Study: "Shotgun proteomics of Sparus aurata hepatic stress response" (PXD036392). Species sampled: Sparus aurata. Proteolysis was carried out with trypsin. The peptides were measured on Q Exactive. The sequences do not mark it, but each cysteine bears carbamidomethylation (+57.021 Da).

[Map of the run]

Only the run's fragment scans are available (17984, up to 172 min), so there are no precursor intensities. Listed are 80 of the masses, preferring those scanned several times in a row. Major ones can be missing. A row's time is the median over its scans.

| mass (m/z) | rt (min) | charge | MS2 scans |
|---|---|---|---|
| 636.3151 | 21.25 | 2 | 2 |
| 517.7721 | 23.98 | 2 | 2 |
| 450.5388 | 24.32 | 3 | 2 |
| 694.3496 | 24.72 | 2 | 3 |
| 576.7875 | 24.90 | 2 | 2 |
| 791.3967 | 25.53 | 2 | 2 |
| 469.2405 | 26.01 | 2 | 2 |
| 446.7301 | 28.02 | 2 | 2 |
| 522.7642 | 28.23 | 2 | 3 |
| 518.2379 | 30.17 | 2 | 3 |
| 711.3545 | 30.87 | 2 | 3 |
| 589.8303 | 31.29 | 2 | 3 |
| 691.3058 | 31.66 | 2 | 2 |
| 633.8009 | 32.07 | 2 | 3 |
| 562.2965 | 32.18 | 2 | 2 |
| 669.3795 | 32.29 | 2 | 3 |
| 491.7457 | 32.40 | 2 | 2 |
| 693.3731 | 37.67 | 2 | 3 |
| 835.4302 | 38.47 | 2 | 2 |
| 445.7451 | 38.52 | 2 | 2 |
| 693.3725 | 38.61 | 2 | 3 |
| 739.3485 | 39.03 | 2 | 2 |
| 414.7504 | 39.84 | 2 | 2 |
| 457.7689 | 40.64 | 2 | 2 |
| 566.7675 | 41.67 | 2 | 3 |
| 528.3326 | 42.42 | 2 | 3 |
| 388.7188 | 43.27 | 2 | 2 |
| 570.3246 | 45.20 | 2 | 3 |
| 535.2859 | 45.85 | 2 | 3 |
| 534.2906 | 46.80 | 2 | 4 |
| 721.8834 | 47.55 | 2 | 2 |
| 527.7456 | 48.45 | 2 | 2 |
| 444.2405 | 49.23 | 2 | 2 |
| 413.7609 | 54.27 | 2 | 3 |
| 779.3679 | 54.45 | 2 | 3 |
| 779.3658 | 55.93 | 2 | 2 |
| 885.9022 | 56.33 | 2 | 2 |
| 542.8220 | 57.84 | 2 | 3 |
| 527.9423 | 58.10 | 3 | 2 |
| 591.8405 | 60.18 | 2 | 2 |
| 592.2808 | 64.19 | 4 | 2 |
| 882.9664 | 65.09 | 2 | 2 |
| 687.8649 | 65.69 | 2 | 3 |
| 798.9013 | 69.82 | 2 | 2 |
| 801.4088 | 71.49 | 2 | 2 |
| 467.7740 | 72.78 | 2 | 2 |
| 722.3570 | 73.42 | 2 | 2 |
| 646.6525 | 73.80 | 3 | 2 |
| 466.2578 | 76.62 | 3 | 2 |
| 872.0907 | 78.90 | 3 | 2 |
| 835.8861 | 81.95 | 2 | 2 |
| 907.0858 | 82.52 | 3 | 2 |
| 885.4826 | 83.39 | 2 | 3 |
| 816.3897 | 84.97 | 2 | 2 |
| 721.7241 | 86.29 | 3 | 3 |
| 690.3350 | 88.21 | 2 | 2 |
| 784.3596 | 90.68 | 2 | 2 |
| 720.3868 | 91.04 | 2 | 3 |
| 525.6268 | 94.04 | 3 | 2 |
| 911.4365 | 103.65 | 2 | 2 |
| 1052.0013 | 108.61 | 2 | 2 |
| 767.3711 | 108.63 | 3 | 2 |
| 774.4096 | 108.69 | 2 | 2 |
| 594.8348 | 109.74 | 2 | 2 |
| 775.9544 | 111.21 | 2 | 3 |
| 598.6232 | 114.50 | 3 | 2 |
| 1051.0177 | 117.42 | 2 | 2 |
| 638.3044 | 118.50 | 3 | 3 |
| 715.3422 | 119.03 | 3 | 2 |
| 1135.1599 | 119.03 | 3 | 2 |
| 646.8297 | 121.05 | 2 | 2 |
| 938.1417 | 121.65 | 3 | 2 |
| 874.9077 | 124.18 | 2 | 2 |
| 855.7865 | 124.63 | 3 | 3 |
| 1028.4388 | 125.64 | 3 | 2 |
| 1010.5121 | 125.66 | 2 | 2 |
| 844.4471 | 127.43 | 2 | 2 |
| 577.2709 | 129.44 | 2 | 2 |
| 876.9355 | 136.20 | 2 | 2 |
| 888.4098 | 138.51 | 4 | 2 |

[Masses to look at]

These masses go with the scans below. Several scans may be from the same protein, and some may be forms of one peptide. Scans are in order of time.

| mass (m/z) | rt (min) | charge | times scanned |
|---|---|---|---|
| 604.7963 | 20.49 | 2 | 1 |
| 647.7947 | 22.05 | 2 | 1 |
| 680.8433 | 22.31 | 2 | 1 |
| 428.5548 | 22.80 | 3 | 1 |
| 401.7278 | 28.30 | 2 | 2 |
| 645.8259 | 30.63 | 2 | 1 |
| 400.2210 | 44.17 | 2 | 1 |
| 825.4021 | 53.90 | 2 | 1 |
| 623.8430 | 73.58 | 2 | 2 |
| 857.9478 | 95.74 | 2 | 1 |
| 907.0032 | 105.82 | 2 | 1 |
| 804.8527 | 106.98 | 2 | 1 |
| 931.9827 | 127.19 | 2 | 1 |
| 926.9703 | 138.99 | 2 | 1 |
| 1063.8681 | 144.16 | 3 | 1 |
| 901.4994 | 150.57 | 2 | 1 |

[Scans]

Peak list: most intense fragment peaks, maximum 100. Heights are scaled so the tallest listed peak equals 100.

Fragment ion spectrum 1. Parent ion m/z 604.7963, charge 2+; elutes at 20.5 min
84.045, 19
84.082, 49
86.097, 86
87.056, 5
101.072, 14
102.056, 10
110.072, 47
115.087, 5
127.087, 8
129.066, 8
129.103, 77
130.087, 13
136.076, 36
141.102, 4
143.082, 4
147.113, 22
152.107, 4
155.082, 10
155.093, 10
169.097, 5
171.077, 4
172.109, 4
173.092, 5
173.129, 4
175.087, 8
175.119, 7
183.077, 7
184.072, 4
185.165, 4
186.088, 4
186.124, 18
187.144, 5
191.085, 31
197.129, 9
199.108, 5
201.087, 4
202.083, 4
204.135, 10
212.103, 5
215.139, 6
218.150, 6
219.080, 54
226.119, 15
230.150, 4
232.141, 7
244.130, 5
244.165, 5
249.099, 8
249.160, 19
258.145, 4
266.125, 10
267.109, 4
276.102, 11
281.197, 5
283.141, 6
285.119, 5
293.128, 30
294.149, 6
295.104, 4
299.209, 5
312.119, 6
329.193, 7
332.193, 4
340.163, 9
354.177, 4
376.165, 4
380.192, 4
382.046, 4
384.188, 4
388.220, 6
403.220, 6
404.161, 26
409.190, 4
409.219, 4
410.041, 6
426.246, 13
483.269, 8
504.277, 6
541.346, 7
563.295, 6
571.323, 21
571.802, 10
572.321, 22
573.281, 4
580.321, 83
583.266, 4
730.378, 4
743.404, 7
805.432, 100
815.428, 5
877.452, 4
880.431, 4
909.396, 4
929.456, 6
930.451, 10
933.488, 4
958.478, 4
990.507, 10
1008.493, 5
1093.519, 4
Peak assignments:
175.119  y1 +R
232.141  y2 +G
329.193  y3 +P
426.246  y4 +P
483.269  y5 +G
580.321  y6 +P
805.432  y8 +PQ
403.220  y8++
933.488  y9 +Q
990.507  y10 +G
219.080  b2 +M[Oxidation]A
276.102  b3 +G
404.161  b4 +Q
409.219  y4-NH3
563.295  y6-NH3
155.082  b2-CH4SO
212.103  b3-CH4SO
340.163  b4-CH4SO
191.085  a2
376.165  a4
283.141  int GQP
354.177  int QPQ
380.192  int PQPG
84.045  Imm-Q-NH3
101.072  Imm-Q
Matches: {"M[Oxidation]AGQPQPGPPGR": "secure, 99%"}
From: SEC24 homolog A, COPII coat complex component (SEC24A, A0A671Y1X2)

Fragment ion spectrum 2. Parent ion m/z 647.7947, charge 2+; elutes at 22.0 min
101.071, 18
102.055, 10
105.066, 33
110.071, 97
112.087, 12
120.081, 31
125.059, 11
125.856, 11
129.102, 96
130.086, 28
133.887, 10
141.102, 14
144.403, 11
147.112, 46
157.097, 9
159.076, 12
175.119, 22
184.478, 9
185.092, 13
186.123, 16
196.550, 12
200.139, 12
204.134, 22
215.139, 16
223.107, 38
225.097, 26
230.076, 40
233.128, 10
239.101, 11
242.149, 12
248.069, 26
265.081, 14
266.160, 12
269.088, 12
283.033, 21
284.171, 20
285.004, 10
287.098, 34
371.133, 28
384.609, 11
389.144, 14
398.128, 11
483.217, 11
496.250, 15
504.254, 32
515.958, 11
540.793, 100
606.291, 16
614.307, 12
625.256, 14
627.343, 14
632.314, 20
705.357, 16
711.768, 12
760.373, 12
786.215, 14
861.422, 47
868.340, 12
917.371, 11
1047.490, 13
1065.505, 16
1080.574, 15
Peak assignments:
147.112  y1 +K
284.171  y2 +H
504.254  y4 +GY
632.314  y5 +Q
760.373  y6 +Q
861.422  y7 +T
1065.505  y9 +GF
230.076  b2 +DN
287.098  b3 +G
129.102  y1-H2O
130.086  y1-NH3
266.160  y2-H2O
1047.490  y9-H2O
269.088  b3-H2O
101.071  Imm-Q
110.071  Imm-H
120.081  Imm-F
Matches: {"DNGFTQQGYHK": "secure, 99%"}
From: La ribonucleoprotein 1B (larp1b, A0A671XEP1)

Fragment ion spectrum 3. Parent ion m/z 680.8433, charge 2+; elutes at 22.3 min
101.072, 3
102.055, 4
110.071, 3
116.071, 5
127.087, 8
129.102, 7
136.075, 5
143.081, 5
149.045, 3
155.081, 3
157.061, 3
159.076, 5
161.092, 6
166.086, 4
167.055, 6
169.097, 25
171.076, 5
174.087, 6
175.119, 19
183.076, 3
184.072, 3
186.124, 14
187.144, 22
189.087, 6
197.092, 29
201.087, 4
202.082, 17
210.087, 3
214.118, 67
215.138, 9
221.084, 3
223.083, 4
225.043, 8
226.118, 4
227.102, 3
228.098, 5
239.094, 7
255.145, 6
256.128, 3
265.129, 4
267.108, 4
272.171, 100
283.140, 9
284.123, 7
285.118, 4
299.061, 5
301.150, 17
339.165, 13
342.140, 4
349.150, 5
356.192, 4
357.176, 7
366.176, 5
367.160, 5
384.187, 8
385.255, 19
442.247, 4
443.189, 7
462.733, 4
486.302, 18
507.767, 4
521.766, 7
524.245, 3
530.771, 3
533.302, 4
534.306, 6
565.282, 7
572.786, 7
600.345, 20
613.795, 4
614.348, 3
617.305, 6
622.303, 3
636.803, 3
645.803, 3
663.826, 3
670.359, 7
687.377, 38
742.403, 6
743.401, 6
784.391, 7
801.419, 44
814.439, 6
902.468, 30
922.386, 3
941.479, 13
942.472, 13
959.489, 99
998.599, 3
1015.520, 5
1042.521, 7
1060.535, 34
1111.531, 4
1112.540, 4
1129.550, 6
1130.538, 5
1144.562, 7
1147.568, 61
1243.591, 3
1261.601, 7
Peak assignments:
175.119  y1 +R
272.171  y2 +P
385.255  y3 +L
486.302  y4 +T
600.345  y5 +N
687.377  y6 +S
801.419  y7 +N
902.468  y8 +T
959.489  y9 +G
1060.535  y10 +T
530.771  y10++
1147.568  y11 +S
1261.601  y12 +N
214.118  b2 +VN
301.150  b3 +S
255.145  y2-NH3
784.391  y7-NH3
941.479  y9-H2O
1042.521  y10-H2O
521.766  y10-H2O++
1129.550  y11-H2O
1130.538  y11-NH3
565.282  y11-H2O++
1243.591  y12-H2O
622.303  y12-H2O++
197.092  b2-NH3
283.140  b3-H2O
284.123  b3-NH3
384.187  b4-H2O
186.124  a2
159.076  int TG
161.092  int ST-CO
171.076  int ST-H2O
174.087  int NS-CO
184.072  int NS-H2O
187.144  int TL-CO
189.087  int ST
202.082  int NS
215.138  int TL
Matches: {"VNSTGTNSNTLPR": "secure, 99%"}
From: Phosphatidic acid phosphatase type 2D (ppap2d, A0A671YWN9)

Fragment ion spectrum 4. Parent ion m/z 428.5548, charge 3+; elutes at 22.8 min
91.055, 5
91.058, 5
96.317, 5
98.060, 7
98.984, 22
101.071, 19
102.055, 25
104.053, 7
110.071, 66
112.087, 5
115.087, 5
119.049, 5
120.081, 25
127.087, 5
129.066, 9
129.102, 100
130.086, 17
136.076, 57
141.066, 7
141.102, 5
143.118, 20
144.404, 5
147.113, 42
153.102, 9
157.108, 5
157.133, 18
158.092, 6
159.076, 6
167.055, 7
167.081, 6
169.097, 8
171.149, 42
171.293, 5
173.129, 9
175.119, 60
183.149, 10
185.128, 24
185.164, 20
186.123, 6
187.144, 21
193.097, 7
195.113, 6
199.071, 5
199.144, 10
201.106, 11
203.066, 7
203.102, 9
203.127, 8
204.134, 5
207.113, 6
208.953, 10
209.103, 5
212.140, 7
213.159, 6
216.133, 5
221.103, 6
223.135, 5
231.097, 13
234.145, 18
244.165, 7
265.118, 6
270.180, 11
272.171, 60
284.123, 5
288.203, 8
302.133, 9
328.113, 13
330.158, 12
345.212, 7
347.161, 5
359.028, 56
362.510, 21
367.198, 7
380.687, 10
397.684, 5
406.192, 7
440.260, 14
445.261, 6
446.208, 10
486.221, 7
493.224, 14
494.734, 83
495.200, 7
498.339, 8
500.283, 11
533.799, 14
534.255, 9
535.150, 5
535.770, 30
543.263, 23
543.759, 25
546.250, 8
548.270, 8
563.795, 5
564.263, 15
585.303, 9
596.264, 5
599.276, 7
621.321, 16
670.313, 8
Peak assignments:
175.119  y1 +R
445.261  y4 +GGR
223.135  y4++
380.687  y7++ +GEE
446.208  y8++ +M
494.734  y9++ +P
330.158  y9+++
543.263  y10++ +P
362.510  y10+++
199.144  b2 +VV
157.108  y1-H2O
158.092  y1-NH3
486.221  y9-NH3++
534.255  y10-H2O++
171.149  a2
102.055  Imm-E
104.053  Imm-M
112.087  Imm-R-NH3
Matches: {"VVPPMGEEGGRR": "secure, 98%"}
From: La ribonucleoprotein 1B (larp1b, A0A671XEP1)

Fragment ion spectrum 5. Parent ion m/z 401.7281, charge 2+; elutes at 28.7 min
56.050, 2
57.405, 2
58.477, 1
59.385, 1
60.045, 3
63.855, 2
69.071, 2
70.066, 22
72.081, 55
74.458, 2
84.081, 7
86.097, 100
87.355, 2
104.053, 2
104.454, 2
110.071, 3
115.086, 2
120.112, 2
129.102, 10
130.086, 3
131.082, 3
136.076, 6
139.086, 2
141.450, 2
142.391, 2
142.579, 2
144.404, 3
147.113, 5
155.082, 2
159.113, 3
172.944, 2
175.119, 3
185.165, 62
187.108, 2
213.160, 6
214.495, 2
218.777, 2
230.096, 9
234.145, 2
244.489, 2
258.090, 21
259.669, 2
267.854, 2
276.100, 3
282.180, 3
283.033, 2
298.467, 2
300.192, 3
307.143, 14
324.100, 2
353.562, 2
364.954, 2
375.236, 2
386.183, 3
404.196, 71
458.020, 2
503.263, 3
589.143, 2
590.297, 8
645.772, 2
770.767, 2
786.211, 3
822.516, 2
Peak assignments:
147.113  y1 +K
307.143  y2 +C
404.196  y3 +P
503.263  y4 +V
590.297  y5 +S
213.160  b2 +VI
300.192  b3 +S
129.102  y1-H2O
130.086  y1-NH3
386.183  y3-H2O
282.180  b3-H2O
185.165  a2
159.113  int SV-CO
187.108  int SV
230.096  int PC-CO
258.090  int PC
60.045  Imm-S
70.066  Imm-P
72.081  Imm-V
84.081  Imm-K-NH3
86.097  Imm-L/I
Matches: {"VISVPCK": "secure, 99%"}
From: a variant or close relative of Methanethiol oxidase (SELENBP1, A0A671U4Y0)

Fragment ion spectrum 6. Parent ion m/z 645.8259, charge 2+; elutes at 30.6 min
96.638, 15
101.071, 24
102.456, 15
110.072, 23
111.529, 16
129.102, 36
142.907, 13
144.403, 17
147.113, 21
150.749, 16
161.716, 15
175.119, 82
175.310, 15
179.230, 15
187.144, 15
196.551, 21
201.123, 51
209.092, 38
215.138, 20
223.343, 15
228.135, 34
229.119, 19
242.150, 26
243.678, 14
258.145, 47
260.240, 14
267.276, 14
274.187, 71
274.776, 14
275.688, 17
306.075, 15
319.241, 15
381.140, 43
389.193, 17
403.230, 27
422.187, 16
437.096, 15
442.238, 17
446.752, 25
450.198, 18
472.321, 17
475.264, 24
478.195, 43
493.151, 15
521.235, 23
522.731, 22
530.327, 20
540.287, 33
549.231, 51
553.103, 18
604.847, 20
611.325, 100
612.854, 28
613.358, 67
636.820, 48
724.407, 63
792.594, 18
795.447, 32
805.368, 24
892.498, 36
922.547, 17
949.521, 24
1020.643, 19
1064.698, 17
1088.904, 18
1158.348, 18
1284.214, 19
Peak assignments:
175.119  y1 +R
274.187  y2 +V
403.230  y3 +E
540.287  y4 +H
611.325  y5 +A
724.407  y6 +L
795.447  y7 +A
892.498  y8 +P
446.752  y8++
949.521  y9 +G
475.264  y9++
209.092  b2-H2O
381.140  b4-H2O
478.195  b5-H2O
549.231  b6-H2O
636.820  parent-H2O++
201.123  int EV-CO
229.119  int EV
110.072  Imm-H
Matches: {"EPDGPALAHEVR": "secure, 99%"}
From: Methanethiol oxidase (SELENBP1, A0A671U4Y0)

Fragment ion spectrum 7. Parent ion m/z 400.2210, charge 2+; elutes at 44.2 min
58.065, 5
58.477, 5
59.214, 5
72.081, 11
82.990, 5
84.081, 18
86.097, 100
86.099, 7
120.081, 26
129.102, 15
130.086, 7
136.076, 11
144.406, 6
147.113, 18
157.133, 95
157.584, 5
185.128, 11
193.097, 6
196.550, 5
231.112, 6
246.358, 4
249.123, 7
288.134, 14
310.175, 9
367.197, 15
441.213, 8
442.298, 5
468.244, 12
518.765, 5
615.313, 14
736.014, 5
Peak assignments:
147.113  y1 +K
310.175  y2 +Y
367.197  y3 +G
468.244  y4 +T
615.313  y5 +F
185.128  b2 +AI
129.102  y1-H2O
130.086  y1-NH3
157.133  a2
231.112  int FT-H2O
249.123  int FT
84.081  Imm-K-NH3
86.097  Imm-L/I
120.081  Imm-F
136.076  Imm-Y
Matches: {"AIFTGYK": "secure, 99%"}
From: Large ribosomal subunit protein eL33 (RPL35A, A0A671THL9)

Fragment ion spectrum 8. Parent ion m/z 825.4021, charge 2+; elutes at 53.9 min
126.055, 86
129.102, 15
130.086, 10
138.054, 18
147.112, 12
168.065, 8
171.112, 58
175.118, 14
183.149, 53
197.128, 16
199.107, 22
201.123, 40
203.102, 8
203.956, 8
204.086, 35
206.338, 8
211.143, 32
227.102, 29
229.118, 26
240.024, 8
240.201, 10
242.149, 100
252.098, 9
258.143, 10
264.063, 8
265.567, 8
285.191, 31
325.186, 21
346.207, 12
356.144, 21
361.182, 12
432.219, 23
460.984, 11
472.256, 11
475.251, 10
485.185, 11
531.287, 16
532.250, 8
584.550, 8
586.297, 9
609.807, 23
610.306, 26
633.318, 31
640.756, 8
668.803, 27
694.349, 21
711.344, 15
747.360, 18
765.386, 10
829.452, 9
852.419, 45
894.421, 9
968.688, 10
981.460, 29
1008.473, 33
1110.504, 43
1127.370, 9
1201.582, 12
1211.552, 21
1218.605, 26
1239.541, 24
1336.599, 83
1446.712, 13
Peak assignments: none
Matches: no peptide assigned

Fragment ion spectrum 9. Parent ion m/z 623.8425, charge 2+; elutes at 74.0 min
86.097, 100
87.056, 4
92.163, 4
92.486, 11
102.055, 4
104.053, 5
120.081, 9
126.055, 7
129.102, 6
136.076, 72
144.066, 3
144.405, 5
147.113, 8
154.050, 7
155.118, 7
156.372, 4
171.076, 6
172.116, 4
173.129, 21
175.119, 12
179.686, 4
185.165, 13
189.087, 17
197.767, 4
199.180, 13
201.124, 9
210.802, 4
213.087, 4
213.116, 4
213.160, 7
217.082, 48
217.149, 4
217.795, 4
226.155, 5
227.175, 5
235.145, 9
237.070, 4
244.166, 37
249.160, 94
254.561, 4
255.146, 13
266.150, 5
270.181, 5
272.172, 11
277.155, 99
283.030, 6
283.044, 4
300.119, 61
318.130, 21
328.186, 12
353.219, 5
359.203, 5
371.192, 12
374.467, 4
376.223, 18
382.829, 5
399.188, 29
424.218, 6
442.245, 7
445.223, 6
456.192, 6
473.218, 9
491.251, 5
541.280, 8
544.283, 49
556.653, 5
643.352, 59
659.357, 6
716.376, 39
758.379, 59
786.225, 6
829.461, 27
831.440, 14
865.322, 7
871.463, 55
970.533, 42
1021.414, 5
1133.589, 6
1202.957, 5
Peak assignments:
175.119  y1 +R
272.172  y2 +P
544.283  y5 +GTN
643.352  y6 +V
758.379  y7 +D
871.463  y8 +I
970.533  y9 +V
1133.589  y10 +Y
277.155  b2 +IY
376.223  b3 +V
255.146  y2-NH3
249.160  a2
185.165  int VI-CO
213.160  int VI
328.186  int VID
491.251  int YVID
86.097  Imm-L/I
87.056  Imm-N
136.076  Imm-Y
Matches: {"IYVIDVGTNPR": "secure, 99%"}
From: Methanethiol oxidase (SELENBP1, A0A671U4Y0)
Probably mixed in: SETVIGGMNLPK (2+, m/z 623.33): y1 147.113, b2 217.082, y2 244.166, b3 318.130, y6 659.357, y7 716.376, y8 829.461

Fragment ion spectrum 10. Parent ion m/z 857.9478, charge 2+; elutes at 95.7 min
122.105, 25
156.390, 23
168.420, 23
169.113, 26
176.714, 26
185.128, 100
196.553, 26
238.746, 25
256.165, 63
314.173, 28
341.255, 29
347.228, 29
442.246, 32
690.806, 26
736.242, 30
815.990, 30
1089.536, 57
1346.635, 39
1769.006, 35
Peak assignments:
347.228  y3 +SLK
1089.536  y10
1346.635  y12 +EQ
185.128  b2 +LA
256.165  b3 +A
314.173  int ALE
Matches: {"LAALEQGIQEGEESLK": "probable, 90%"}
From: Sorting nexin 4 (SNX4, A0A671Z4G3)

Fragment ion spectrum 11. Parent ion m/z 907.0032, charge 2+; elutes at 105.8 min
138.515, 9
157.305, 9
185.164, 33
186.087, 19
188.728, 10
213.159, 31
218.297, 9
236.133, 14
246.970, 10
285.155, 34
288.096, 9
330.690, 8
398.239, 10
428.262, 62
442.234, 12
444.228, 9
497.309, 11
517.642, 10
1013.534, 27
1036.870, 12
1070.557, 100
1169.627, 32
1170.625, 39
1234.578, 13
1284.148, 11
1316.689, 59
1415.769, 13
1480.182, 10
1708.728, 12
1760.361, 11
Peak assignments:
428.262  y4
1013.534  y10
1070.557  y11 +G
1169.627  y12 +V
1316.689  y13 +F
1415.769  y14 +V
213.159  b2 +LV
398.239  b4 +GQ
497.309  b5 +V
185.164  a2
186.087  int GQ
285.155  int VGQ
1170.625  y12 isotope
Matches: {"LVGQVFVGGSVINDGPVR": "probable, 90%"}
From: Methanethiol oxidase (SELENBP1, A0A671U4Y0)

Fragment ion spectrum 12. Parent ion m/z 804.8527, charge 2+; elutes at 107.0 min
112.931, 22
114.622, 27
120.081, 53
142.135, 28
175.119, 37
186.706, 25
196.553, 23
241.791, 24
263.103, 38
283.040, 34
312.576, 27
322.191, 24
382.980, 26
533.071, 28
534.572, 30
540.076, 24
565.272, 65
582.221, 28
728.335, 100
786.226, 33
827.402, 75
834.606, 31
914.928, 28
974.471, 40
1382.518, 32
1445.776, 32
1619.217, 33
Peak assignments:
175.119  y1 +R
565.272  y4 +FQD
728.335  y5 +Y
827.402  y6 +V
974.471  y7 +F
263.103  b2 +FD
120.081  Imm-F
Matches: {"FDEENFVYFQDR": "secure, 99%"}
From: long-chain-fatty-acid--CoA ligase (zgc:101540, A0A671VW23)

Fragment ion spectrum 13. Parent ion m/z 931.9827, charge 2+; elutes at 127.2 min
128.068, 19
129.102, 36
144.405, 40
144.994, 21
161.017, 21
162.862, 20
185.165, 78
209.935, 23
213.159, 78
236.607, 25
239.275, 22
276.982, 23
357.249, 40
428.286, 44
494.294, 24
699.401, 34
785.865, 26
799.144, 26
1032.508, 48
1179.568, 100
Peak assignments:
357.249  y3 +PLK
428.286  y4 +A
699.401  y7 +GDV
1032.508  y10 +SMD
1179.568  y11 +F
213.159  b2 +LV
129.102  y1-H2O
185.165  a2
Matches: {"LVVTDGVFSMDGDVAPLK": "probable, 90%"}
From: 2-amino-3-ketobutyrate coenzyme A ligase, mitochondrial (GCAT, A0A671YMF8)

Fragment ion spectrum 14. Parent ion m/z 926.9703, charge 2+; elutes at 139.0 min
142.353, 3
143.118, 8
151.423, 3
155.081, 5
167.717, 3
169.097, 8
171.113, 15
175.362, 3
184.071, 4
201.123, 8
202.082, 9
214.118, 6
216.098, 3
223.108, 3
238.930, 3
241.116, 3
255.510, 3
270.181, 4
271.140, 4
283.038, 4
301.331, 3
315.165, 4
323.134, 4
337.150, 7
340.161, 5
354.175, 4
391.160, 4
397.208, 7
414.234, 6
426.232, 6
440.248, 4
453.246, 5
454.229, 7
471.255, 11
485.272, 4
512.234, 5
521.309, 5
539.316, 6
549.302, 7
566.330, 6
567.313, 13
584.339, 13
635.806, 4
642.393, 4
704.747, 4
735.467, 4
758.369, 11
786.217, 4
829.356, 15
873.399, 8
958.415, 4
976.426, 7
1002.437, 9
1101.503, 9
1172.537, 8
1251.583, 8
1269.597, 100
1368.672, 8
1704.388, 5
Peak assignments:
758.369  y6
873.399  y7 +D
1002.437  y8 +E
1101.503  y9 +V
1172.537  y10 +A
1269.597  y11 +P
1368.672  y12 +V
171.113  b2 +GI
485.272  b5 +LSN
584.339  b6 +V
1251.583  y11-H2O
566.330  b6-H2O
567.313  b6-NH3
143.118  a2
169.097  int PA
184.071  int SN-H2O
201.123  int LS
202.082  int SN
214.118  int NV
315.165  int LSN
397.208  int PAVE
414.234  int LSNV
512.234  int PAVED
Matches: {"GILSNVPAVEDTTDFFK": "secure, 99%"}
From: 10-formyltetrahydrofolate dehydrogenase (ALDH1L2, A0A671WGF7)

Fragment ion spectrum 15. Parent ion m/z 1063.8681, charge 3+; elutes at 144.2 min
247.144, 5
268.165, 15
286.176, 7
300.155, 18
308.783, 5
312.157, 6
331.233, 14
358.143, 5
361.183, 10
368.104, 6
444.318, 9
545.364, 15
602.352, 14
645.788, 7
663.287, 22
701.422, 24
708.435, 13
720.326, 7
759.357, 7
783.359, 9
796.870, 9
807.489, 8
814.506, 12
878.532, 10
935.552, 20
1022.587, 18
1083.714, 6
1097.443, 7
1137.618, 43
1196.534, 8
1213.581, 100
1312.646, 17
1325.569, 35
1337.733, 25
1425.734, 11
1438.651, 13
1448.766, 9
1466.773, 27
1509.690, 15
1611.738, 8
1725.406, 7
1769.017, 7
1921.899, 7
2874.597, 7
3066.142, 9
Peak assignments:
331.233  y3 +ALK
444.318  y4 +L
545.364  y5 +T
708.435  y6 +Y
807.489  y7 +V
878.532  y8 +A
935.552  y9 +G
1022.587  y10 +S
1137.618  y11 +D
1337.733  y13 +SI
1466.773  y14 +E
300.155  b3 +LAD
1196.534  b10
1325.569  b11 +E
663.287  b11++
1438.651  b12 +L
1509.690  b13 +A
1448.766  y14-H2O
796.870  b14-H2O++
1921.899  b17-H2O
268.165  int LAT-H2O
286.176  int LAT
Matches: {"LADLMEEHQEELATIESIDSGAVYTLALK": "secure, 99%"}
From: 10-formyltetrahydrofolate dehydrogenase (ALDH1L2, A0A671WGF7)

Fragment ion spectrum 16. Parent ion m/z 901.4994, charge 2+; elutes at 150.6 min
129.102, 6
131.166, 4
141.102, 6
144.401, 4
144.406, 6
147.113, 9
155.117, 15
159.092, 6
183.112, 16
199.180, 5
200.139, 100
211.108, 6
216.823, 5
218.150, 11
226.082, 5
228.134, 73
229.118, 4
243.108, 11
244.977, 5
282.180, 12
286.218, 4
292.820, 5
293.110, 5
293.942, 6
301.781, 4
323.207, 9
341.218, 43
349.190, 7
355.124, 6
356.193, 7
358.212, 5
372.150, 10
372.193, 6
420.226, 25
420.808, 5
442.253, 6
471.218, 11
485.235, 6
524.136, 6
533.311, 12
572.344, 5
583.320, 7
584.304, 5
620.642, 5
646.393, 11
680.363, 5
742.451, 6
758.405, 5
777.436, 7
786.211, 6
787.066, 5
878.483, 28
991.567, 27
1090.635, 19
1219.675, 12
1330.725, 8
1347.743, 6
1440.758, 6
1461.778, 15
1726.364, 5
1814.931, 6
Peak assignments:
147.113  y1 +K
218.150  y2 +A
349.190  y3 +M
420.226  y4 +A
533.311  y5 +L
646.393  y6 +L
777.436  y7 +M
878.483  y8 +T
991.567  y9 +L
1090.635  y10 +V
1219.675  y11 +E
1347.743  y12 +Q
1461.778  y13 +N
228.134  b2 +NL
341.218  b3 +I
583.320  b5 +NQ
129.102  y1-H2O
211.108  b2-NH3
323.207  b3-H2O
200.139  a2
229.118  int EV
243.108  int NQ
356.193  int INQ
372.150  int NQE
471.218  int NQEV
485.235  int INQE
Matches: {"NLINQEVLTMLLAMAK": "secure, 99%"}
From: a variant or close relative of Glucose-6-phosphate isomerase (GPI, A0A671TGH4)

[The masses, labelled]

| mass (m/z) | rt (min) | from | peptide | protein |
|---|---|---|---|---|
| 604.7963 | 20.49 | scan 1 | M[Oxidation]AGQPQPGPPGR | SEC24A |
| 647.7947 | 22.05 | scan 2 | DNGFTQQGYHK | larp1b |
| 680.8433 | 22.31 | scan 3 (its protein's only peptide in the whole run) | VNSTGTNSNTLPR | ppap2d (rests on one peptide) |
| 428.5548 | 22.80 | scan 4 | VVPPMGEEGGRR | larp1b |
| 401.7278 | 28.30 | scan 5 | VISVPCK | a variant or close relative of SELENBP1 |
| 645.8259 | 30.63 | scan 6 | EPDGPALAHEVR | SELENBP1 |
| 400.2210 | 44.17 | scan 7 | AIFTGYK | RPL35A |
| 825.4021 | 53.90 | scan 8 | not assigned | - |
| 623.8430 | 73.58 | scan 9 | IYVIDVGTNPR | SELENBP1 |
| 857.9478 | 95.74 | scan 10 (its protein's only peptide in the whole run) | LAALEQGIQEGEESLK | SNX4 (rests on one peptide) |
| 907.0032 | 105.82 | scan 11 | LVGQVFVGGSVINDGPVR | SELENBP1 |
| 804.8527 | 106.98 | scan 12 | FDEENFVYFQDR | long-chain-fatty-acid--CoA ligase (A0A671VW23) |
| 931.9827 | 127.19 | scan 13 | LVVTDGVFSMDGDVAPLK | GCAT |
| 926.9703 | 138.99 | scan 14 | GILSNVPAVEDTTDFFK | ALDH1L2 |
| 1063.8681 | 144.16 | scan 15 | LADLMEEHQEELATIESIDSGAVYTLALK | ALDH1L2 |
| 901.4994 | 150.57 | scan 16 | NLINQEVLTMLLAMAK | a variant or close relative of GPI |

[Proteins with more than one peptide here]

- Scans 2 and 4: 2 peptides of La ribonucleoprotein 1B (larp1b, A0A671XEP1). These scans cover residues 875-885 and 1019-1030 of its 1107 residues.
- Scans 5, 6, 9 and 11: 4 peptides of Methanethiol oxidase (SELENBP1, A0A671U4Y0) or of its close relatives.
- Scans 14 and 15: 2 peptides of 10-formyltetrahydrofolate dehydrogenase (ALDH1L2, A0A671WGF7). These scans cover residues 354-370 and 513-541 of its 923 residues.